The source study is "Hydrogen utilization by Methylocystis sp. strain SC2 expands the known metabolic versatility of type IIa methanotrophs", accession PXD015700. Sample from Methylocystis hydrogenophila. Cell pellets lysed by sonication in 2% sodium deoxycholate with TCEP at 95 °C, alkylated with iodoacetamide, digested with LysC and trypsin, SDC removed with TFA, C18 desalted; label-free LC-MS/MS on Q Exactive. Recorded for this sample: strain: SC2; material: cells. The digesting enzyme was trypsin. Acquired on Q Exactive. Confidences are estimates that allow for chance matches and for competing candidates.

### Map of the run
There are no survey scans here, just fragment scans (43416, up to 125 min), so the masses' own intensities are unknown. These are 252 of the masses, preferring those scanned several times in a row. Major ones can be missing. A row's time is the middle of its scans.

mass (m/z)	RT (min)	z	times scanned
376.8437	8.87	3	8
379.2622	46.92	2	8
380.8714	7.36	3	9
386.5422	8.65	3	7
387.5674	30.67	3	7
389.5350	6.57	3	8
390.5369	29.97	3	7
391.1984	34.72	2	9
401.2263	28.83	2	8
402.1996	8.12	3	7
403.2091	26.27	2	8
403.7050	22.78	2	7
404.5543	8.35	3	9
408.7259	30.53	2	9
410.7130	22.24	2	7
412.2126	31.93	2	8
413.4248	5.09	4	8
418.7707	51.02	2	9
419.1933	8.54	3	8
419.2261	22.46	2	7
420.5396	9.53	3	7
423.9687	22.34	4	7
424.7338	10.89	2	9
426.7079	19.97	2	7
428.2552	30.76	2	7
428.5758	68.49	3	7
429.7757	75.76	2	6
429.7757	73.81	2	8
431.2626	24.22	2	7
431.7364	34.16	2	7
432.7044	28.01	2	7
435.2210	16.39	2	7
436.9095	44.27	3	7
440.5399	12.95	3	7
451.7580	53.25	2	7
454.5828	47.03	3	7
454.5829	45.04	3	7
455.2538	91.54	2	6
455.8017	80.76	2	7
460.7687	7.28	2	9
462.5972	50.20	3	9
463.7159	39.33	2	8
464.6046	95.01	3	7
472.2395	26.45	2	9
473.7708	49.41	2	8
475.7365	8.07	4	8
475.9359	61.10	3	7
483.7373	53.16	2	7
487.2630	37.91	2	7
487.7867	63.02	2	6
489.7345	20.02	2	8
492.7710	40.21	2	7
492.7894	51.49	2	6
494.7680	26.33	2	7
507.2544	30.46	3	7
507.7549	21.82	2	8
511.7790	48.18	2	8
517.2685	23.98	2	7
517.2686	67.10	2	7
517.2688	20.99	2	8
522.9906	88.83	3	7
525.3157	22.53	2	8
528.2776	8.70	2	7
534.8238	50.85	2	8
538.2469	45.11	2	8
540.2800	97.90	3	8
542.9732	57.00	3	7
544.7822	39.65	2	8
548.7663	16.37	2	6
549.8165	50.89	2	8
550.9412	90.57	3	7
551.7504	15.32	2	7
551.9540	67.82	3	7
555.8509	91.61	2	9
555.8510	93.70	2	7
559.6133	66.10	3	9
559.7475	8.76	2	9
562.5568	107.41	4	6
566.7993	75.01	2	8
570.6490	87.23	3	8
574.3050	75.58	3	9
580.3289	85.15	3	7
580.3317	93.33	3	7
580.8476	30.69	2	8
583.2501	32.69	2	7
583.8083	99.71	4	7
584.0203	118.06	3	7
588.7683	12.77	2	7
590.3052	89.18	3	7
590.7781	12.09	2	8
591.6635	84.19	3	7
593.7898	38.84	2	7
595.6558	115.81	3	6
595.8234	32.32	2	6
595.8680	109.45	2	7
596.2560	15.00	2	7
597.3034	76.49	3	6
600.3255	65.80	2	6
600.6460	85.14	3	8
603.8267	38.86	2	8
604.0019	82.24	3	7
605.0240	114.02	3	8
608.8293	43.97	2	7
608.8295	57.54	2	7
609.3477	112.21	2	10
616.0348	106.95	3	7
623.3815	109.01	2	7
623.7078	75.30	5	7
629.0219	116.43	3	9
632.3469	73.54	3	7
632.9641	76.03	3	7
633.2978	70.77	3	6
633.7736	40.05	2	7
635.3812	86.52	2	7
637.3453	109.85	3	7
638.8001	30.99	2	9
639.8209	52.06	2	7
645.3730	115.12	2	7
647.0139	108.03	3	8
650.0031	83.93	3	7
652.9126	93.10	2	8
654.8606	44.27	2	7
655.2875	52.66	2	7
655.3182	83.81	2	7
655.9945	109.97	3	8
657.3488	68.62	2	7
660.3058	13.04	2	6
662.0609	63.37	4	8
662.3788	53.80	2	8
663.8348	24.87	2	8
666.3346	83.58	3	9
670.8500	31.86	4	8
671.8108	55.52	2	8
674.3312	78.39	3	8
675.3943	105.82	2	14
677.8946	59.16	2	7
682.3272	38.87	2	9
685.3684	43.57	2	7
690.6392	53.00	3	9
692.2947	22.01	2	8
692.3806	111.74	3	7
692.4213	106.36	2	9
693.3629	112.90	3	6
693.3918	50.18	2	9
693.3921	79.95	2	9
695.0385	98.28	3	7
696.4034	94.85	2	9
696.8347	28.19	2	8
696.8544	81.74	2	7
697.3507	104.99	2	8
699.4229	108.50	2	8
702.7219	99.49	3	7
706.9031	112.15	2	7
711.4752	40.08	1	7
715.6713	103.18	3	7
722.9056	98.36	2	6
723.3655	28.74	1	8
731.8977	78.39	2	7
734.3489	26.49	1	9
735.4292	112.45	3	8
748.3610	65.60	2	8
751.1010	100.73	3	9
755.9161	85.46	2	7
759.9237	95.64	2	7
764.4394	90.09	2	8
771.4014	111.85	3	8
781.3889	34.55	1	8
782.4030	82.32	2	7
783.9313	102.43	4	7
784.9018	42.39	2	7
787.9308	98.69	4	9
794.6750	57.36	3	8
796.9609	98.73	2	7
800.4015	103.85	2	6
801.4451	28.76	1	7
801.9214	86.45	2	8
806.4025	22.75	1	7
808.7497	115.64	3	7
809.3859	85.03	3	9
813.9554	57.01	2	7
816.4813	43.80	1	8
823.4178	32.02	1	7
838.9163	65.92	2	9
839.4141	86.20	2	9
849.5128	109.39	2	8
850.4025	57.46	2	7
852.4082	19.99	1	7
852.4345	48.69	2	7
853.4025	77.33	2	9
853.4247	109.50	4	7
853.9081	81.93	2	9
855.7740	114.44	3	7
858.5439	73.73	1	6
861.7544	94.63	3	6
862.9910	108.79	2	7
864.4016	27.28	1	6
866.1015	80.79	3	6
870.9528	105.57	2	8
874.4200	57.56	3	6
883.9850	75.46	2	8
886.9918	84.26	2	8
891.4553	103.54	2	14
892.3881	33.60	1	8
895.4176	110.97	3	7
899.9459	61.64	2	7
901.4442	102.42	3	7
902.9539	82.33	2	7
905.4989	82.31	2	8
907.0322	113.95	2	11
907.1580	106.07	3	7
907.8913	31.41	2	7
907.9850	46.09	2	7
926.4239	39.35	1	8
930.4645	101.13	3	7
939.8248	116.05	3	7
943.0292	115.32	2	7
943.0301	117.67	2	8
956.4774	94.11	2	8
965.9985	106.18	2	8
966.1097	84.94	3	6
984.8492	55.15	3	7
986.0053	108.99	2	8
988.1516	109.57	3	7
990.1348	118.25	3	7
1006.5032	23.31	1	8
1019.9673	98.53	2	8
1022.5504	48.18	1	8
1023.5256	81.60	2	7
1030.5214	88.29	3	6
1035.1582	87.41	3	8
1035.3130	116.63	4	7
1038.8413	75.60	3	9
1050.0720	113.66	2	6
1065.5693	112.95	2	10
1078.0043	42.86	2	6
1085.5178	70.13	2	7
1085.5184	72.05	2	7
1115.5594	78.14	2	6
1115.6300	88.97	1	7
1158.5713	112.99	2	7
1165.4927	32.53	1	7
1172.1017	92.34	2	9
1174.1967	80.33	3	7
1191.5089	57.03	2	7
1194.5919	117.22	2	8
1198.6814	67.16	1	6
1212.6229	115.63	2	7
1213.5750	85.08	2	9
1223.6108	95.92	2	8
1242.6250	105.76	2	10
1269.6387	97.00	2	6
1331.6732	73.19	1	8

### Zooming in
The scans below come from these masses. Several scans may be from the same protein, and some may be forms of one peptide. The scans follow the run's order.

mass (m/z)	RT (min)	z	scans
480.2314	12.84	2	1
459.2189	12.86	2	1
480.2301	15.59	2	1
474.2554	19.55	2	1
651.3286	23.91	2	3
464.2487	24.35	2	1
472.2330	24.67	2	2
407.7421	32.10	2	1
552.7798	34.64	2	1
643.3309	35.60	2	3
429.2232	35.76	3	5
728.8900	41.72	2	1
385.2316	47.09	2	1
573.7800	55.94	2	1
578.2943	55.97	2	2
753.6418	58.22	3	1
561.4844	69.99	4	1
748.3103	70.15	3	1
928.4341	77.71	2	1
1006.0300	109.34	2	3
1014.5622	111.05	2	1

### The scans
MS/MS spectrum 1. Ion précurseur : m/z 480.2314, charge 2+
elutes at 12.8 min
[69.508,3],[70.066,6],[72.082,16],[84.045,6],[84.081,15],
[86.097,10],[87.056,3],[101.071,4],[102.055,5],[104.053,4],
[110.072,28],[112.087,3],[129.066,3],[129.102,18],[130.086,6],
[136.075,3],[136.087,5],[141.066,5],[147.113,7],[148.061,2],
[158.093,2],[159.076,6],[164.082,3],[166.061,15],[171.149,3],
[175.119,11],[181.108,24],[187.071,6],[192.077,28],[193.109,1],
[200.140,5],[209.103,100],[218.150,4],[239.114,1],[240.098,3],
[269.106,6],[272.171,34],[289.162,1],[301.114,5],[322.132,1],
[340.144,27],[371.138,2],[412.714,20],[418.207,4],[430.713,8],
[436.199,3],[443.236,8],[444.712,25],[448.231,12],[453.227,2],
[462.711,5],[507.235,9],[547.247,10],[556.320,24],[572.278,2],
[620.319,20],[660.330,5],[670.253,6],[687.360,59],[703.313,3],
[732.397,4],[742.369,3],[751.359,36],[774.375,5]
Best hit: AHMLANM[Oxidation]R, firm
Source protein: Cytochrome c (F7D13_09785, A0ABX6EK95, Methylocystis rosea)
Peak labels:
mz,ion
86.097,immonium L/I
87.056,immonium N
104.053,immonium M
110.072,immonium H
112.087,immonium R-NH3
158.093,y1-NH3
175.119,y1
181.108,a2
209.103,b2
269.106,HM internal
322.132,b3-H2O
340.144,b3
412.714,y7-CH4SO++
436.199,y3
443.236,y4-CH4SO
444.712,y7++
448.231,p-CH4SO++
453.227,b4
507.235,y4
556.320,y5-CH4SO
620.319,y5
687.360,y6-CH4SO
751.359,y6

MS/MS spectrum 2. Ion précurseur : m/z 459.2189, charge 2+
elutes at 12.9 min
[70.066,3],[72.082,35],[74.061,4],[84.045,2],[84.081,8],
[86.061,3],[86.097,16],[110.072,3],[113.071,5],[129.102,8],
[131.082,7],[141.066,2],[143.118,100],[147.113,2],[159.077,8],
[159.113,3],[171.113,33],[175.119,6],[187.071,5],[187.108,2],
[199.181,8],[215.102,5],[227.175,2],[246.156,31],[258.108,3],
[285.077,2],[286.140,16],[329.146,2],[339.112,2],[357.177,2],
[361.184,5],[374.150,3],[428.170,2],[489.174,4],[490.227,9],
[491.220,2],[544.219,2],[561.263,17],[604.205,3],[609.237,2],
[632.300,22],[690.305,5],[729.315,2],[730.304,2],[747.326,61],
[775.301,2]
Best hit: AVDAAEDAR, firm
Source protein: Enoyl-CoA hydratase (F7D13_03910, A0ABX6EH05, Methylocystis rosea)
Peak labels:
mz,ion
72.082,immonium V
84.045,immonium E-H2O
143.118,a2
159.077,DA-CO internal
171.113,b2
175.119,y1
187.071,DA internal
187.108,VD-CO internal
215.102,VD internal
246.156,y2
258.108,DAA internal
286.140,b3
357.177,b4
361.184,y3
490.227,y4
561.263,y5
632.300,y6
729.315,y7-H2O
730.304,y7-NH3
747.326,y7

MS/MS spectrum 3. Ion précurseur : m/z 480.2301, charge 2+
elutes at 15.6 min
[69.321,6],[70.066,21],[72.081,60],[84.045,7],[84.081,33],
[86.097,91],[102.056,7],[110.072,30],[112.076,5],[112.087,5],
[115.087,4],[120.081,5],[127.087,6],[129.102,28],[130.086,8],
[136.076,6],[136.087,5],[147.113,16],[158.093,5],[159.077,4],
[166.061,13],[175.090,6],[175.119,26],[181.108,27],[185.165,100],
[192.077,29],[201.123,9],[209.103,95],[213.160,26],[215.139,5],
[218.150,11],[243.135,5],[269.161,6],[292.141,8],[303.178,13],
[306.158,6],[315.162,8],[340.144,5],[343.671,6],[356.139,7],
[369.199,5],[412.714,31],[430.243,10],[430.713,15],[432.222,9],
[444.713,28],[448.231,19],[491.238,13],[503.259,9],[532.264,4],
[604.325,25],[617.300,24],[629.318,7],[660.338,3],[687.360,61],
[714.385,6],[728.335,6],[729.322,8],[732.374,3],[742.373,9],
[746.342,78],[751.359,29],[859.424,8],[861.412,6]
The same precursor as scan 1, but 3 min later. A modification may sit on another residue here, which would move the fragments between the two sites. Recurring here: scan 1's b2, y1, y6 and y7++.
Best hit: AHM[Oxidation]LANMR, firm
Source protein: Cytochrome c (F7D13_09785, A0ABX6EK95, Methylocystis rosea)
Peak labels:
mz,ion
86.097,immonium L/I
110.072,immonium H
112.087,immonium R-NH3
158.093,y1-NH3
175.119,y1
181.108,a2
209.103,b2
292.141,b3-CH4SO
306.158,y2
356.139,b3
412.714,y7-CH4SO++
444.713,y7++
448.231,p-CH4SO++
491.238,y4
604.325,y5
687.360,y6-CH4SO
751.359,y6
Likely co-fragmented peptide: VIENAEGAR [z=2] - b2 213.160, y3 303.178, y4 432.222, y5 503.259, y6 617.300, y7 746.342, y8 859.424

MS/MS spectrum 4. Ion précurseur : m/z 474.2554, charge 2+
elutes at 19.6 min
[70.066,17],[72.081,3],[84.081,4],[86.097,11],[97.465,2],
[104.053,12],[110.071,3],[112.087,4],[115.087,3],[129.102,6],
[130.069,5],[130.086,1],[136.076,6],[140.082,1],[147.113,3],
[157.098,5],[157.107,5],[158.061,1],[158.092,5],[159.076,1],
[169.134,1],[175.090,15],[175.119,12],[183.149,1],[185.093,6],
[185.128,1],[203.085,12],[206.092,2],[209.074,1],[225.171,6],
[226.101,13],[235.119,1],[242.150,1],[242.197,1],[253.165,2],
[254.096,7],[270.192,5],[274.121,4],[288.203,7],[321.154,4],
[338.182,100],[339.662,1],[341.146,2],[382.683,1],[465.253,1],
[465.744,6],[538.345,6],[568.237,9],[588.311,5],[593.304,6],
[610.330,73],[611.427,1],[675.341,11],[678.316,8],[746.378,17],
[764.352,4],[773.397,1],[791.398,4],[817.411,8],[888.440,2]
Best hit: RLPAGN[Deamidated]YR, good
Source protein: Alpha-2-macroglobulin family protein (F7D13_12445, A0ABX6EJY4, Methylocystis rosea)
Peak labels:
mz,ion
70.066,immonium P
86.097,immonium L/I
112.087,immonium R-NH3
136.076,immonium Y
157.107,y1-H2O
158.092,y1-NH3
175.119,y1
242.197,a2
253.165,b2-NH3
270.192,b2
321.154,y2-NH3
338.182,y2
339.662,y6++
341.146,PAGN[Deamidated] internal
465.253,p-H2O++
465.744,p-NH3++
593.304,b6-NH3
610.330,b6
678.316,y6
773.397,b7
791.398,y7

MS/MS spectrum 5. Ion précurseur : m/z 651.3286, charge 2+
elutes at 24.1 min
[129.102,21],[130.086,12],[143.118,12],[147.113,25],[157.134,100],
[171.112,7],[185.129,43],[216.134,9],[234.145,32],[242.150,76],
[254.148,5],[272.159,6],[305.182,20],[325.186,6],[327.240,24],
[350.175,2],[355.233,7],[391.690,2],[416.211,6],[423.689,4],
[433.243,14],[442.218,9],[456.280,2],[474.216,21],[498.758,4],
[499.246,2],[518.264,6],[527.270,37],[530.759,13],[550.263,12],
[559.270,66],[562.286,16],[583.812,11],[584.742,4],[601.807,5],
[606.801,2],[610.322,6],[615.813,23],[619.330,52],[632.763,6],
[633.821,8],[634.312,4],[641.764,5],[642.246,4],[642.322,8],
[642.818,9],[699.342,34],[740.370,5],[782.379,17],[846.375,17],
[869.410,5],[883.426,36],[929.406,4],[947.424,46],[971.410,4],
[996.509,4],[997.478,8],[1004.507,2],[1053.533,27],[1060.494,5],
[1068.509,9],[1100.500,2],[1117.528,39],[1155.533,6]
Best hit: ALGLTM[Oxidation]HEQASK, firm
Source protein: Cytochrome c (F7D13_09785, A0ABX6EK95, Methylocystis rosea)
Peak labels:
mz,ion
129.102,y1-H2O
130.086,y1-NH3
143.118,LG-CO internal
147.113,y1
157.134,a2
171.112,LG internal
185.129,b2
216.134,y2-H2O
234.145,y2
242.150,b3
254.148,GLT-H2O internal
272.159,GLT internal
305.182,y3
327.240,a4
350.175,y6++
355.233,b4
416.211,y4-NH3
423.689,y7++
433.243,y4
442.218,y8-CH4SO++
456.280,b5
474.216,y8++
498.758,y9-CH4SO++
499.246,b9++
527.270,y10-CH4SO++
530.759,y9++
550.263,y10-H2O++
559.270,y10++
562.286,y5
583.812,y11-CH4SO++
606.801,y11-H2O++
615.813,y11++
619.330,p-CH4SO++
642.322,p-H2O++
642.818,p-NH3++
699.342,y6
740.370,b7
782.379,y7-CH4SO
846.375,y7
869.410,b8
883.426,y8-CH4SO
929.406,y8-H2O
947.424,y8
996.509,y9-CH4SO
997.478,b9
1053.533,y10-CH4SO
1060.494,y9
1068.509,b10
1100.500,y10-NH3
1117.528,y10
1155.533,b11

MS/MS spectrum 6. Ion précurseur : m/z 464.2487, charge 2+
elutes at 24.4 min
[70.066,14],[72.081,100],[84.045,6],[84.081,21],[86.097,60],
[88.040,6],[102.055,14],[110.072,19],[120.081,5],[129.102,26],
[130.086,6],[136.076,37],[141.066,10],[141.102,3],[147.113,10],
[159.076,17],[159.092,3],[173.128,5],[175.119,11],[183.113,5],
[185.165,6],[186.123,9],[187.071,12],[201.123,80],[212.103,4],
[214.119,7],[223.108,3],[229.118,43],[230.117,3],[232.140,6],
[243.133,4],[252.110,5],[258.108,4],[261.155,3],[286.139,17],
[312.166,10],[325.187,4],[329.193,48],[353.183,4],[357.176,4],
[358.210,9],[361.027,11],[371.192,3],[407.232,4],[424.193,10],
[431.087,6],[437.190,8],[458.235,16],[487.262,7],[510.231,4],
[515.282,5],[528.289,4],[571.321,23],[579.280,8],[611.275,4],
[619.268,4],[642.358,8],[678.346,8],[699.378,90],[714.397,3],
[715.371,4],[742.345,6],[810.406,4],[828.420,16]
Best hit: VEGALEPGR, firm
Source protein: Alpha-2-macroglobulin family protein (F7D13_12445, A0ABX6EJY4, Methylocystis rosea)
Peak labels:
mz,ion
70.066,immonium P
72.081,immonium V
84.045,immonium E-H2O
86.097,immonium L/I
102.055,immonium E
159.076,EG-CO internal
175.119,y1
187.071,EG internal
201.123,a2
229.118,b2
232.140,y2
243.133,LE internal
258.108,EGA internal
286.139,b3
312.166,y3-NH3
329.193,y3
357.176,b4
371.192,EGAL internal
458.235,y4
571.321,y5
642.358,y6
678.346,b7-H2O
699.378,y7
810.406,y8-H2O
828.420,y8

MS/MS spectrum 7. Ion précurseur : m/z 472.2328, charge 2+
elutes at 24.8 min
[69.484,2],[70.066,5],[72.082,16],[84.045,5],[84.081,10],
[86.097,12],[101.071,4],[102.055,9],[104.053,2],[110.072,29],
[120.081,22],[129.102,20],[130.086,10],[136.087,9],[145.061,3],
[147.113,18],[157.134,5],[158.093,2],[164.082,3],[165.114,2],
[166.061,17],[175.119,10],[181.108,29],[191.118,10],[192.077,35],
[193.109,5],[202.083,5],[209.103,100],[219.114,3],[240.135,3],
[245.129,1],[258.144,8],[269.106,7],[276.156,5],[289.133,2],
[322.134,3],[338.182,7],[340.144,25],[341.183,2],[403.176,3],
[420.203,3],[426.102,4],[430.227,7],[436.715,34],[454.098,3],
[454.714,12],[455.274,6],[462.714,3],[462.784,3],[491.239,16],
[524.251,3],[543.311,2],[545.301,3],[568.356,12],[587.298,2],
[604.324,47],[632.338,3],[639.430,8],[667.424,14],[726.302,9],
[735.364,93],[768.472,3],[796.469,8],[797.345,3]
Against scan 3, the neutral mass is about 15.99 Da lighter. Recurring here: that scan's b2, y1, y4 and y5. Moved by the same mass, divided by the ion's charge: scan 3's b3 to 340.144, y6 to 735.364, y7++ to 436.715.
Best hit: AHMLANMR, firm
Source protein: Cytochrome c (F7D13_09785, A0ABX6EK95, Methylocystis rosea)
Peak labels:
mz,ion
86.097,immonium L/I
104.053,immonium M
110.072,immonium H
158.093,y1-NH3
175.119,y1
181.108,a2
209.103,b2
269.106,HM internal
289.133,y2-NH3
322.134,b3-H2O
340.144,b3
403.176,y3-NH3
420.203,y3
436.715,y7++
491.239,y4
587.298,y5-NH3
604.324,y5
735.364,y6

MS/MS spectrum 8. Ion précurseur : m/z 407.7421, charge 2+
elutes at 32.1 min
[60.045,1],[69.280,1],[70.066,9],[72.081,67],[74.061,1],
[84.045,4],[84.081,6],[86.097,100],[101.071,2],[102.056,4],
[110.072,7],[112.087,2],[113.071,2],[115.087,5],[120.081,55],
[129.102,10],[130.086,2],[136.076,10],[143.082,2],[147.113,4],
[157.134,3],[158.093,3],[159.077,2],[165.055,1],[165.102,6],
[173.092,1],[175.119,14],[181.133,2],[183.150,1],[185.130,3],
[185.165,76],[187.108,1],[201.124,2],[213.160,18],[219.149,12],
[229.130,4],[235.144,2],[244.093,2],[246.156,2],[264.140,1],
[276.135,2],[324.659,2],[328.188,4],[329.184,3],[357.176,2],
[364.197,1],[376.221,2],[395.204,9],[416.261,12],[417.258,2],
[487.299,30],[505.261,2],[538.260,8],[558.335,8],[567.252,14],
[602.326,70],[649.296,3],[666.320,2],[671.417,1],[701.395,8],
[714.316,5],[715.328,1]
Best hit: LVDAGIAR, firm
Source protein: Alpha-2-macroglobulin family protein (F7D13_12445, A0ABX6EJY4, Methylocystis rosea)
Peak labels:
mz,ion
72.081,immonium V
86.097,immonium L/I
112.087,immonium R-NH3
157.134,IA-CO internal
158.093,y1-NH3
175.119,y1
185.130,IA internal
185.165,a2
213.160,b2
229.130,y2-NH3
244.093,DAG internal
246.156,y2
328.188,b3
357.176,DAGI internal
416.261,y4
487.299,y5
602.326,y6
701.395,y7

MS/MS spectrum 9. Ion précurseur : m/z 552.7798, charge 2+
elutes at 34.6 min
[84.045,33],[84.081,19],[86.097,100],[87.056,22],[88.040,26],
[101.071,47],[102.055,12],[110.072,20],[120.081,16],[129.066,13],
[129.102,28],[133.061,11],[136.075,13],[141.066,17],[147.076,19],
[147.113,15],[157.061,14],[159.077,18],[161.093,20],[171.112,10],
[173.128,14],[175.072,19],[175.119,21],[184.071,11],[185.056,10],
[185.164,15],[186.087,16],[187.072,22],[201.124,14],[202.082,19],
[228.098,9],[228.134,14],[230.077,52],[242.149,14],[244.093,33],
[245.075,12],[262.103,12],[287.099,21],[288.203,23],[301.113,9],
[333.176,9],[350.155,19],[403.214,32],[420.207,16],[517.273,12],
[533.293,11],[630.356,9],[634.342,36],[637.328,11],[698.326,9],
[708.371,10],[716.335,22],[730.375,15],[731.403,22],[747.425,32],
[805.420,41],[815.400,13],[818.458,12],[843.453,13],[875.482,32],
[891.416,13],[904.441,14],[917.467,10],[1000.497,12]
Best hit: NDGALTLSGEK, firm
Source protein: Alpha-2-macroglobulin family protein (F7D13_12445, A0ABX6EJY4, Methylocystis rosea)
Peak labels:
mz,ion
84.045,immonium E-H2O
84.081,immonium K-NH3
86.097,immonium L/I
87.056,a1
88.040,immonium D
102.055,immonium E
129.102,y1-H2O
147.113,y1
202.082,a2
230.077,b2
242.149,GAL internal
244.093,DGA internal
287.099,b3
333.176,y3
420.207,y4
533.293,y5
634.342,y6
747.425,y7
818.458,y8
875.482,y9

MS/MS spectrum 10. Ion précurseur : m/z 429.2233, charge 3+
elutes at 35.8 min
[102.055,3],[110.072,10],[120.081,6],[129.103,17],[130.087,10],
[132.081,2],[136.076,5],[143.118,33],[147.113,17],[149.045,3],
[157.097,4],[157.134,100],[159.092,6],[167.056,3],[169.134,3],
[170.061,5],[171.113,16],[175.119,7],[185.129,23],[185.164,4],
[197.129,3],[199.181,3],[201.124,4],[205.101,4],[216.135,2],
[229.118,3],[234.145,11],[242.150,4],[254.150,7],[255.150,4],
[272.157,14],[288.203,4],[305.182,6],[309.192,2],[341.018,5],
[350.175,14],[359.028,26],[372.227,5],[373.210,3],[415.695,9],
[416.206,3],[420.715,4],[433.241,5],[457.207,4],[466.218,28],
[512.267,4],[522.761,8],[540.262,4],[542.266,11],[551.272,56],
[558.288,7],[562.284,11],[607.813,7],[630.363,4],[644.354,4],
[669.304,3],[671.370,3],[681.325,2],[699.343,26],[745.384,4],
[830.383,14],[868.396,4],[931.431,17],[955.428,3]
Relative to scan 5, this peptide measures about 15.99 Da lighter. Shared peaks include scan 5's b3, y1, y2, y3, y4, y5, y6 and y6++. Moved by the same mass, divided by the ion's charge: that scan's y7 to 830.383, y7++ to 415.695, y8 to 931.431, y8++ to 466.218, y9++ to 522.761.
Best hit: ALGLTMHEQASK, firm
Source protein: Cytochrome c (F7D13_09785, A0ABX6EK95, Methylocystis rosea)
Peak labels:
mz,ion
102.055,immonium E
110.072,immonium H
129.103,y1-H2O
130.087,y1-NH3
143.118,LG-CO internal
147.113,y1
157.134,a2
171.113,LG internal
185.129,b2
216.135,y2-H2O
234.145,y2
242.150,b3
305.182,y3
350.175,y6++
415.695,y7++
433.241,y4
466.218,y8++
522.761,y9++
542.266,y10-H2O++
551.272,y10++
562.284,y5
607.813,y11++
681.325,y6-H2O
699.343,y6
830.383,y7
931.431,y8

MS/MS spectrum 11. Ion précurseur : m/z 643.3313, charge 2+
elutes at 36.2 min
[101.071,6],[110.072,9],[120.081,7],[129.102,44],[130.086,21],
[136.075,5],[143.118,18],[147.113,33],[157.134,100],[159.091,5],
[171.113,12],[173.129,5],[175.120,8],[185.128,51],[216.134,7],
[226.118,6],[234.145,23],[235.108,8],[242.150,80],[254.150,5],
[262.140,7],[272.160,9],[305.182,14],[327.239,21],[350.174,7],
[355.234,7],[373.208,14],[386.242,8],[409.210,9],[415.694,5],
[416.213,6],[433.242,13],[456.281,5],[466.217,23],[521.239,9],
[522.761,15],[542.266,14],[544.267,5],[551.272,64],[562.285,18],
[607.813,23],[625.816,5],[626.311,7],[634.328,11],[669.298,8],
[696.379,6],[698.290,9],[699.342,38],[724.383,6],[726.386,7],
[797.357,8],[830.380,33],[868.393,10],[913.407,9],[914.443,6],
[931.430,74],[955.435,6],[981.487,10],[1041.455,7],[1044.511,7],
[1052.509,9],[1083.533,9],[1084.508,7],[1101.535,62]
The same neutral mass as scan 10, in a different charge state and at about the same time. Shared peaks include that scan's y6++, y7, y7++, y8, y8++, y9++, y10++ and y11++.
Best hit: ALGLTMHEQASK, firm
Source protein: Cytochrome c (F7D13_09785, A0ABX6EK95, Methylocystis rosea)
Peak labels:
mz,ion
101.071,immonium Q
110.072,immonium H
129.102,y1-H2O
130.086,y1-NH3
143.118,LG-CO internal
147.113,y1
157.134,a2
171.113,LG internal
185.128,b2
216.134,y2-H2O
234.145,y2
242.150,b3
254.150,GLT-H2O internal
272.160,GLT internal
305.182,y3
327.239,a4
350.174,y6++
355.234,b4
415.694,y7++
416.213,y4-NH3
433.242,y4
456.281,b5
466.217,y8++
522.761,y9++
542.266,y10-H2O++
544.267,y5-H2O
551.272,y10++
562.285,y5
607.813,y11++
634.328,p-H2O++
699.342,y6
724.383,b7
830.380,y7
931.430,y8
981.487,b9
1044.511,y9
1052.509,b10
1083.533,y10-H2O
1084.508,y10-NH3
1101.535,y10

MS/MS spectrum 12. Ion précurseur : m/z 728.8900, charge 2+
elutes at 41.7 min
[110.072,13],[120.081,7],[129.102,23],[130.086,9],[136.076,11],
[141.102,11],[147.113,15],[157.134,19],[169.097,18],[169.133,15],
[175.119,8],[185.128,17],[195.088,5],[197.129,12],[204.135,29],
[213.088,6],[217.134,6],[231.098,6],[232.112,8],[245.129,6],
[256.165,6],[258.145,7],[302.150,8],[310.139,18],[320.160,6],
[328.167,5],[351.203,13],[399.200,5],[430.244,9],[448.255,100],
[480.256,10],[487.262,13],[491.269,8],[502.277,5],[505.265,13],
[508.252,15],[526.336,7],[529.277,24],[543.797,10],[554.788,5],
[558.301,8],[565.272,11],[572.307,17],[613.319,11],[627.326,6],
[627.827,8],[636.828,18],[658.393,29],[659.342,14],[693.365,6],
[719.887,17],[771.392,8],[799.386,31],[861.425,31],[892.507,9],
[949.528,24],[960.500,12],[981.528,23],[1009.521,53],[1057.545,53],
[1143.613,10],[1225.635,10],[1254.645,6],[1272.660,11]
Best hit: ALEGHGPHPLPFGK, firm
Source protein: Alpha-2-macroglobulin family protein (F7D13_12445, A0ABX6EJY4, Methylocystis rosea)
Peak labels:
mz,ion
110.072,immonium H
120.081,immonium F
129.102,y1-H2O
130.086,y1-NH3
147.113,y1
157.134,a2
185.128,b2
195.088,GH internal
204.135,y2
217.134,PF-CO internal
245.129,PF internal
302.150,PFG internal
351.203,y3
430.244,y4-H2O
448.255,y4
480.256,a5
505.265,b10++
508.252,b5
543.797,y10++
565.272,b6
572.307,y11++
627.326,b12++
627.827,y12-H2O++
636.828,y12++
658.393,y6
693.365,y13++
719.887,p-H2O++
771.392,a8
799.386,b8
892.507,y8
949.528,y9
981.528,a10
1009.521,b10
1143.613,y11
1254.645,y12-H2O
1272.660,y12

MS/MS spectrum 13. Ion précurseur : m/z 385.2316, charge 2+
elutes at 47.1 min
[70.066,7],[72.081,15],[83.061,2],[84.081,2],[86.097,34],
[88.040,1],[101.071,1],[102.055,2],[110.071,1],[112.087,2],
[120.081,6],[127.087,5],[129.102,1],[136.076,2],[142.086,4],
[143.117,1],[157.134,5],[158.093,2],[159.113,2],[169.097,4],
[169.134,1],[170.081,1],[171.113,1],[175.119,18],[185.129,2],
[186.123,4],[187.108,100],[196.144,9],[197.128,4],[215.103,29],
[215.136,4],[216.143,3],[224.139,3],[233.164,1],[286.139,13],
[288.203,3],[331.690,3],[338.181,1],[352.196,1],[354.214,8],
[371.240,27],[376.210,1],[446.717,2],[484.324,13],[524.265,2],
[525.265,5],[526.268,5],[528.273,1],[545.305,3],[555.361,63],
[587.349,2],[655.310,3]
Best hit: DVALPVR, good
Source protein: a variant or close relative of Alpha-2-macroglobulin family protein (F7D13_12445, A0ABX6EJY4, Methylocystis rosea)
Peak labels:
mz,ion
70.066,immonium P
72.081,immonium V
86.097,immonium L/I
88.040,a1
112.087,immonium R-NH3
143.117,VA-CO internal
157.134,AL-CO internal
158.093,y1-NH3
169.134,PV-CO internal
171.113,VA internal
175.119,y1
185.129,AL internal
187.108,a2
197.128,PV internal
215.103,b2
286.139,b3
354.214,y3-NH3
371.240,y3
484.324,y4
555.361,y5

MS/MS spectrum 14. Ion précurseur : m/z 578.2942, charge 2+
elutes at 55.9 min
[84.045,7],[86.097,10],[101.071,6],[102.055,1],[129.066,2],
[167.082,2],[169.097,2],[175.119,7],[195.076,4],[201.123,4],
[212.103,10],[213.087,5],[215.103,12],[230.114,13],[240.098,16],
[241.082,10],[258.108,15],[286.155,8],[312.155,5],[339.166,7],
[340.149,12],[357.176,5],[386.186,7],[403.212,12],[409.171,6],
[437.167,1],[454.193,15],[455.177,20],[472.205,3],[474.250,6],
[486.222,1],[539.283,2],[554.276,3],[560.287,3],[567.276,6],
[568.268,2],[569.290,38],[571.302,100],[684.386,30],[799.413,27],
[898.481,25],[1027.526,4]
Best hit: QEVDLPAPMR, firm
Source protein: Cytochrome c (F7D13_09785, A0ABX6EK95, Methylocystis rosea)
Peak labels:
mz,ion
84.045,immonium E-H2O
86.097,immonium L/I
101.071,a1
102.055,immonium E
169.097,PA internal
175.119,y1
215.103,VD internal
230.114,a2
240.098,b2-H2O
241.082,b2-NH3
258.108,b2
286.155,y5++
339.166,b3-H2O
340.149,b3-NH3
357.176,b3
386.186,y3-NH3
403.212,y3
454.193,b4-H2O
455.177,b4-NH3
472.205,b4
474.250,y4
554.276,y5-NH3
567.276,b5-H2O
569.290,p-H2O++
571.302,y5
684.386,y6
799.413,y7
898.481,y8
1027.526,y9

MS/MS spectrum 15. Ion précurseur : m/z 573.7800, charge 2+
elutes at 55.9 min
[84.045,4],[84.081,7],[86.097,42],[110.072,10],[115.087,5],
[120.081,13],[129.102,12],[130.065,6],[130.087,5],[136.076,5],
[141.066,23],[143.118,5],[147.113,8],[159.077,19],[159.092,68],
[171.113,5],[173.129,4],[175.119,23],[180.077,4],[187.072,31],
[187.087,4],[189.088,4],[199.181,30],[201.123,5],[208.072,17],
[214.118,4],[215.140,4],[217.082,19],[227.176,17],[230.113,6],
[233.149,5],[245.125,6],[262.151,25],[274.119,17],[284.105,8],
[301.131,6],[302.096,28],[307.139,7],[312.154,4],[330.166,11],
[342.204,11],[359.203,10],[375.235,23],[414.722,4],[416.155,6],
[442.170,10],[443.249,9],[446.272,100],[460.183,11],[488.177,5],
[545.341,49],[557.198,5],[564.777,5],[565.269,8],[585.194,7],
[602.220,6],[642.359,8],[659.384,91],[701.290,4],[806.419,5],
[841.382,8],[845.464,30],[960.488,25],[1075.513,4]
Best hit: ADDWNVALSR, firm
Source protein: Alpha-2-macroglobulin family protein (F7D13_12445, A0ABX6EJY4, Methylocystis rosea)
Peak labels:
mz,ion
86.097,immonium L/I
143.118,VA-CO internal
159.077,a2
159.092,immonium W
171.113,VA internal
173.129,LS-CO internal
175.119,y1
187.072,b2
201.123,LS internal
214.118,NV internal
245.125,y2-NH3
262.151,y2
301.131,WN internal
302.096,b3
375.235,y3
414.722,y7-NH3++
416.155,DWN internal
446.272,y4
460.183,a4
488.177,b4
545.341,y5
564.777,p-H2O++
565.269,p-NH3++
585.194,b5-NH3
602.220,b5
642.359,y6-NH3
659.384,y6
701.290,b6
845.464,y7
960.488,y8
1075.513,y9

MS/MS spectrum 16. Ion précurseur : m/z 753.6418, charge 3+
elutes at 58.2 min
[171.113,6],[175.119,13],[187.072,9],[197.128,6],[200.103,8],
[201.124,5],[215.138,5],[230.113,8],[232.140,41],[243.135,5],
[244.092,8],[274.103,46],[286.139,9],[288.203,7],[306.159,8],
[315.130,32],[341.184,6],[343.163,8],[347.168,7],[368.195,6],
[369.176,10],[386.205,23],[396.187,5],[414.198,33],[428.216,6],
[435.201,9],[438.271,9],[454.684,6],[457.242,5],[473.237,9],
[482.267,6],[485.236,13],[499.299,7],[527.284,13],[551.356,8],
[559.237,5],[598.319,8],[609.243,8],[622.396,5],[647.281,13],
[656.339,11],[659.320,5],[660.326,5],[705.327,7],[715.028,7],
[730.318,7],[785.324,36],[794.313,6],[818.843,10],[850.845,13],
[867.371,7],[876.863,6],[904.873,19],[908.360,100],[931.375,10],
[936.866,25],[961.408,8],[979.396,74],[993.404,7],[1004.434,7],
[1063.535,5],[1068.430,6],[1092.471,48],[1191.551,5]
Best hit: SGELGDMPAMMAHHM[Oxidation]PDEMR, firm
Source protein: Cytochrome c (F7D13_09785, A0ABX6EK95, Methylocystis rosea)
Peak labels:
mz,ion
175.119,y1
274.103,b3
286.139,LGD internal
306.159,y2
369.176,b4-H2O
435.201,y3
559.237,b6
647.281,y5
730.318,y6-CH4SO
785.324,y13++
794.313,y6
818.843,y14-CH4SO++
850.845,y14++
867.371,y7-CH4SO
904.873,y16-CH4SO++
908.360,y15++
931.375,y7
936.866,y16++
961.408,y17-CH4SO++
993.404,y17++
1004.434,y8-CH4SO
1068.430,y8

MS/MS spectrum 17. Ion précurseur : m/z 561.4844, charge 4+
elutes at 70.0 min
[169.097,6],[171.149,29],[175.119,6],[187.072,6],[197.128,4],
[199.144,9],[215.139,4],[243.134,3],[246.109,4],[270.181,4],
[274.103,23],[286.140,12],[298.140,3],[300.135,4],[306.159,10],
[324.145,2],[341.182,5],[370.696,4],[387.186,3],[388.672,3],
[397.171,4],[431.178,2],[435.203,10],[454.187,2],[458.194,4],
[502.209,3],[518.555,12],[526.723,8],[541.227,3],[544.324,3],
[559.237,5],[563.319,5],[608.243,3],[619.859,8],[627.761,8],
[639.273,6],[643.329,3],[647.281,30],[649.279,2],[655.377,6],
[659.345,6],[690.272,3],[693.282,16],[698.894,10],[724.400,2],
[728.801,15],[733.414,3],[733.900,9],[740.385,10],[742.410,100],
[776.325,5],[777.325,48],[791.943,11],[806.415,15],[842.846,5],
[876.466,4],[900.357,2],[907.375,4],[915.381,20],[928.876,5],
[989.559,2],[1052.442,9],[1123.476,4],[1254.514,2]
Relative to scan 16, the neutral mass is about 16.00 Da lighter. Recurring here: scan 16's b3, b6, y1, y2, y3 and y5. Shifted by that mass, divided by the ion's charge: scan 16's y7 to 915.381, y8 to 1052.442, y13++ to 777.325, y14++ to 842.846, y15++ to 900.357.
Best hit: SGELGDMPAMMAHHMPDEMR, firm
Source protein: Cytochrome c (F7D13_09785, A0ABX6EK95, Methylocystis rosea)
Peak labels:
mz,ion
169.097,PA internal
175.119,y1
187.072,GE internal
215.139,EL-CO internal
243.134,EL internal
246.109,a3
274.103,b3
286.140,LGD internal
300.135,MPA internal
306.159,y2
324.145,y5++
387.186,b4
431.178,MPAM internal
435.203,y3
458.194,y7++
518.555,y13+++
526.723,y8++
541.227,b6-H2O
559.237,b6
627.761,y10++
639.273,PAMMAH internal
647.281,y5
690.272,b7
693.282,y11++
728.801,y12++
777.325,y13++
842.846,y14++
900.357,y15++
915.381,y7
928.876,y16++
1052.442,y8
1123.476,y9
1254.514,y10

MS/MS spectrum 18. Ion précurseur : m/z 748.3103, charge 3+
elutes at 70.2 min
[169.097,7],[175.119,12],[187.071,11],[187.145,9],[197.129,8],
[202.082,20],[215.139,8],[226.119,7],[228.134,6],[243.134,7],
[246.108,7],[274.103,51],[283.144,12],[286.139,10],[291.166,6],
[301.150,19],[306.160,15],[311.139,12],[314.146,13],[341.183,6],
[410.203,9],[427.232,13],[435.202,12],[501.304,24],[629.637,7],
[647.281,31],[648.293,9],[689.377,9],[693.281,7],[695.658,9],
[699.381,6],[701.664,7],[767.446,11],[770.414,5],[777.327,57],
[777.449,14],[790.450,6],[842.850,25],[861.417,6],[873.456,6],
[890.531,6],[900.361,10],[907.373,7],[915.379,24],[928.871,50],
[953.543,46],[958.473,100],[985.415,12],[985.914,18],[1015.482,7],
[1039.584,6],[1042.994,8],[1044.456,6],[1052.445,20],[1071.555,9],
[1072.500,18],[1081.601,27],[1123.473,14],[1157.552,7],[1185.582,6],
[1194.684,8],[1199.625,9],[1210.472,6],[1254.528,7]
The same neutral mass as scan 17, at another charge and at about the same time. The peaks in common include scan 17's y8, y9, y10, y11++, y13++, y14++, y15++ and y16++.
Best hit: SGELGDMPAMMAHHMPDEMR, firm
Source protein: Cytochrome c (F7D13_09785, A0ABX6EK95, Methylocystis rosea)
Peak labels:
mz,ion
175.119,y1
246.108,a3
274.103,b3
286.139,LGD internal
306.160,y2
435.202,y3
647.281,y5
693.281,y11++
777.327,y13++
842.850,y14++
900.361,y15++
915.379,y7
928.871,y16++
985.415,y17++
985.914,y17++ isotope
1052.445,y8
1123.473,y9
1254.528,y10

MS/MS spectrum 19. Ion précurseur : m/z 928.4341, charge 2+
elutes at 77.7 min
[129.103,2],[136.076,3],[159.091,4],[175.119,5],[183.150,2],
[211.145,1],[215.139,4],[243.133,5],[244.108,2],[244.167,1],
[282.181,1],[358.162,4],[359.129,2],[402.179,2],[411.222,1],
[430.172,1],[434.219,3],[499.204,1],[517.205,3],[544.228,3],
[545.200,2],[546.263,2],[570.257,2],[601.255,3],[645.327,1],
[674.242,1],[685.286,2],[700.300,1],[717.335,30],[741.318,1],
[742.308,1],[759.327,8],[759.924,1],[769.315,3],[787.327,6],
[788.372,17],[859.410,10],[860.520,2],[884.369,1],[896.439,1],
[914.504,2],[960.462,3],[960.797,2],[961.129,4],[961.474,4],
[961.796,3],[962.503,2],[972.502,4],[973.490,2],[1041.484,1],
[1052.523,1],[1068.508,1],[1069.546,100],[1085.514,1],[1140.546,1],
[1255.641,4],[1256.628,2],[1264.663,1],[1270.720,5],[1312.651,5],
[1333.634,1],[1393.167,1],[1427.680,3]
Best hit: LEDADGWPLAAPGQ[Deamidated]MQR, good; alternatively LEDADGWPLAAPGQMQ[Deamidated]R, speculative
Source protein: Alpha-2-macroglobulin family protein (F7D13_12445, A0ABX6EJY4, Methylocystis rosea)
Peak labels (best match):
mz,ion
159.091,immonium W
175.119,y1
183.150,PL-CO internal
211.145,PL internal
215.139,a2
243.133,b2
244.108,GW internal
282.181,PLA internal
358.162,b3
430.172,ADGW internal
434.219,y3
544.228,b5
601.255,b6
700.300,y6-NH3
717.335,y6
769.315,b7-H2O
787.327,b7
788.372,y7
859.410,y8
884.369,b8
972.502,y9
1052.523,y10-NH3
1068.508,b10
1069.546,y10
1255.641,y11
1312.651,y12
1427.680,y13

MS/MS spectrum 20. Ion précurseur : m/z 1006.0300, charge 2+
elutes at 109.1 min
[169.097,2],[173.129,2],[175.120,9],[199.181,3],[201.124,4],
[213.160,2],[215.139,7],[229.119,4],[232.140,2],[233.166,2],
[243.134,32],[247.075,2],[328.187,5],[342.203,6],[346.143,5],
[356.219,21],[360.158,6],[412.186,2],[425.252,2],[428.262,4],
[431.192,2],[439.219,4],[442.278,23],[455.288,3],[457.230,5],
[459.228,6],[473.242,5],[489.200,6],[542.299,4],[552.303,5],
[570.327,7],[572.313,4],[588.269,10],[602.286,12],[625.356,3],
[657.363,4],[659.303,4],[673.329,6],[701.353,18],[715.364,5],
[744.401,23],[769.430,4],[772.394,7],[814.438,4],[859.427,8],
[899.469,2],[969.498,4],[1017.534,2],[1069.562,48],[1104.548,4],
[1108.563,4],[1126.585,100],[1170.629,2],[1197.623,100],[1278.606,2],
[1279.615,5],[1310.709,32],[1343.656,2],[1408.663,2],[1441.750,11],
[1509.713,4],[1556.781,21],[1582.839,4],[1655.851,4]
Best hit: IELVDMIAGPLDSSGAPGLR, firm
Source protein: Alpha-2-macroglobulin family protein (F7D13_12445, A0ABX6EJY4, Methylocystis rosea)
Peak labels:
mz,ion
169.097,AP internal
175.120,y1
201.124,LD-CO internal
213.160,LV internal
215.139,a2
229.119,LD internal
243.134,b2
247.075,DM internal
328.187,LVD internal
342.203,ELV internal
346.143,VDM internal
356.219,b3
360.158,DMI internal
425.252,y4-NH3
442.278,y4
455.288,b4
457.230,ELVD internal
459.228,LVDM internal
552.303,b5-H2O
657.363,y7
701.353,b6
744.401,y8
814.438,b7
859.427,y9
1069.562,y11
1108.563,y12-H2O
1126.585,y12
1197.623,y13
1310.709,y14
1556.781,y16
1655.851,y17

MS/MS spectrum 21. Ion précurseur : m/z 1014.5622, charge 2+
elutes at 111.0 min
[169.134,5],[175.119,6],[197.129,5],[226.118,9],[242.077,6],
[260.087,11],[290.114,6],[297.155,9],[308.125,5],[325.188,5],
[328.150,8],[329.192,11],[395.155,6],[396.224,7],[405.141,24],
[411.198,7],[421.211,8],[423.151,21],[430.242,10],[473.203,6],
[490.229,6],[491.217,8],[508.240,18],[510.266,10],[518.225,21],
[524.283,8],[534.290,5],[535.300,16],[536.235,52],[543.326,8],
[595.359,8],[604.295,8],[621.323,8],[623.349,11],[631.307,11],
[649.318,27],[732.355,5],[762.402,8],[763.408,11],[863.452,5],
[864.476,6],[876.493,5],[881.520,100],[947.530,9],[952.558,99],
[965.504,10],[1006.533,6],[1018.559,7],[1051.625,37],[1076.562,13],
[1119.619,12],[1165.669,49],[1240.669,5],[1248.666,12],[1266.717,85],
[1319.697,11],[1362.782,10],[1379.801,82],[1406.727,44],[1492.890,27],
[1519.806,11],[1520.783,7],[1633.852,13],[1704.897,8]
Best hit: DGSYLILTNVAPQLLTGPR, firm
Source protein: a variant or close relative of Alpha-2-macroglobulin family protein (F7D13_12445, A0ABX6EJY4, Methylocystis rosea)
Peak labels:
mz,ion
175.119,y1
226.118,PQ internal
242.077,b3-H2O
260.087,b3
290.114,GSY-H2O internal
297.155,APQ internal
308.125,GSY internal
329.192,y3
395.155,a4
396.224,VAPQ internal
405.141,b4-H2O
421.211,GSYL internal
423.151,b4
430.242,y4
508.240,a5
518.225,b5-H2O
536.235,b5
543.326,y5
621.323,a6
631.307,b6-H2O
649.318,b6
762.402,b7
863.452,b8
881.520,y8
952.558,y9
1051.625,y10
1076.562,b10
1165.669,y11
1266.717,y12
1362.782,y13-NH3
1379.801,y13
1492.890,y14

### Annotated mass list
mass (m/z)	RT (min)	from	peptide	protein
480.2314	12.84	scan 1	AHMLANM[Oxidation]R	Cytochrome c (A0ABX6EK95)
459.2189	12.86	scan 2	AVDAAEDAR	Enoyl-CoA hydratase (A0ABX6EH05)
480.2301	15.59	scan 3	AHM[Oxidation]LANMR	Cytochrome c (A0ABX6EK95)
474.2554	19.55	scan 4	RLPAGN[Deamidated]YR	Alpha-2-macroglobulin family protein (A0ABX6EJY4)
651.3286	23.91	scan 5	ALGLTM[Oxidation]HEQASK	Cytochrome c (A0ABX6EK95)
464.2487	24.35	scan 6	VEGALEPGR	Alpha-2-macroglobulin family protein (A0ABX6EJY4)
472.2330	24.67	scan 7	AHMLANMR	Cytochrome c (A0ABX6EK95)
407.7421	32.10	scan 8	LVDAGIAR	Alpha-2-macroglobulin family protein (A0ABX6EJY4)
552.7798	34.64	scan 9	NDGALTLSGEK	Alpha-2-macroglobulin family protein (A0ABX6EJY4)
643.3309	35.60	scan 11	ALGLTMHEQASK	Cytochrome c (A0ABX6EK95)
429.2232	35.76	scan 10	ALGLTMHEQASK	Cytochrome c (A0ABX6EK95)
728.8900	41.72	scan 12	ALEGHGPHPLPFGK	Alpha-2-macroglobulin family protein (A0ABX6EJY4)
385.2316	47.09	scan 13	DVALPVR	a variant or close relative of Alpha-2-macroglobulin family protein (A0ABX6EJY4)
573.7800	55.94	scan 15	ADDWNVALSR	Alpha-2-macroglobulin family protein (A0ABX6EJY4)
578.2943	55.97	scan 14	QEVDLPAPMR	Cytochrome c (A0ABX6EK95)
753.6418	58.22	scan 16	SGELGDMPAMMAHHM[Oxidation]PDEMR	Cytochrome c (A0ABX6EK95)
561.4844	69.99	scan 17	SGELGDMPAMMAHHMPDEMR	Cytochrome c (A0ABX6EK95)
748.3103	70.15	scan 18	SGELGDMPAMMAHHMPDEMR	Cytochrome c (A0ABX6EK95)
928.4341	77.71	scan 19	LEDADGWPLAAPGQ[Deamidated]MQR (site uncertain)	Alpha-2-macroglobulin family protein (A0ABX6EJY4)
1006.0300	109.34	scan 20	IELVDMIAGPLDSSGAPGLR	Alpha-2-macroglobulin family protein (A0ABX6EJY4)
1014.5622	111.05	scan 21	DGSYLILTNVAPQLLTGPR	a variant or close relative of Alpha-2-macroglobulin family protein (A0ABX6EJY4)

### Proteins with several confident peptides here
- Scans 1, 3, 5, 7, 10, 11, 14, 16, 17 and 18: 4 peptides of Cytochrome c (F7D13_09785, A0ABX6EK95, Methylocystis rosea). These scans cover residues 51-68 and 113-144 of its 182 residues.
- Scans 4, 6, 8, 9, 12, 13, 15, 19, 20 and 21: 10 peptides of Alpha-2-macroglobulin family protein (F7D13_12445, A0ABX6EJY4, Methylocystis rosea) or of its close relatives.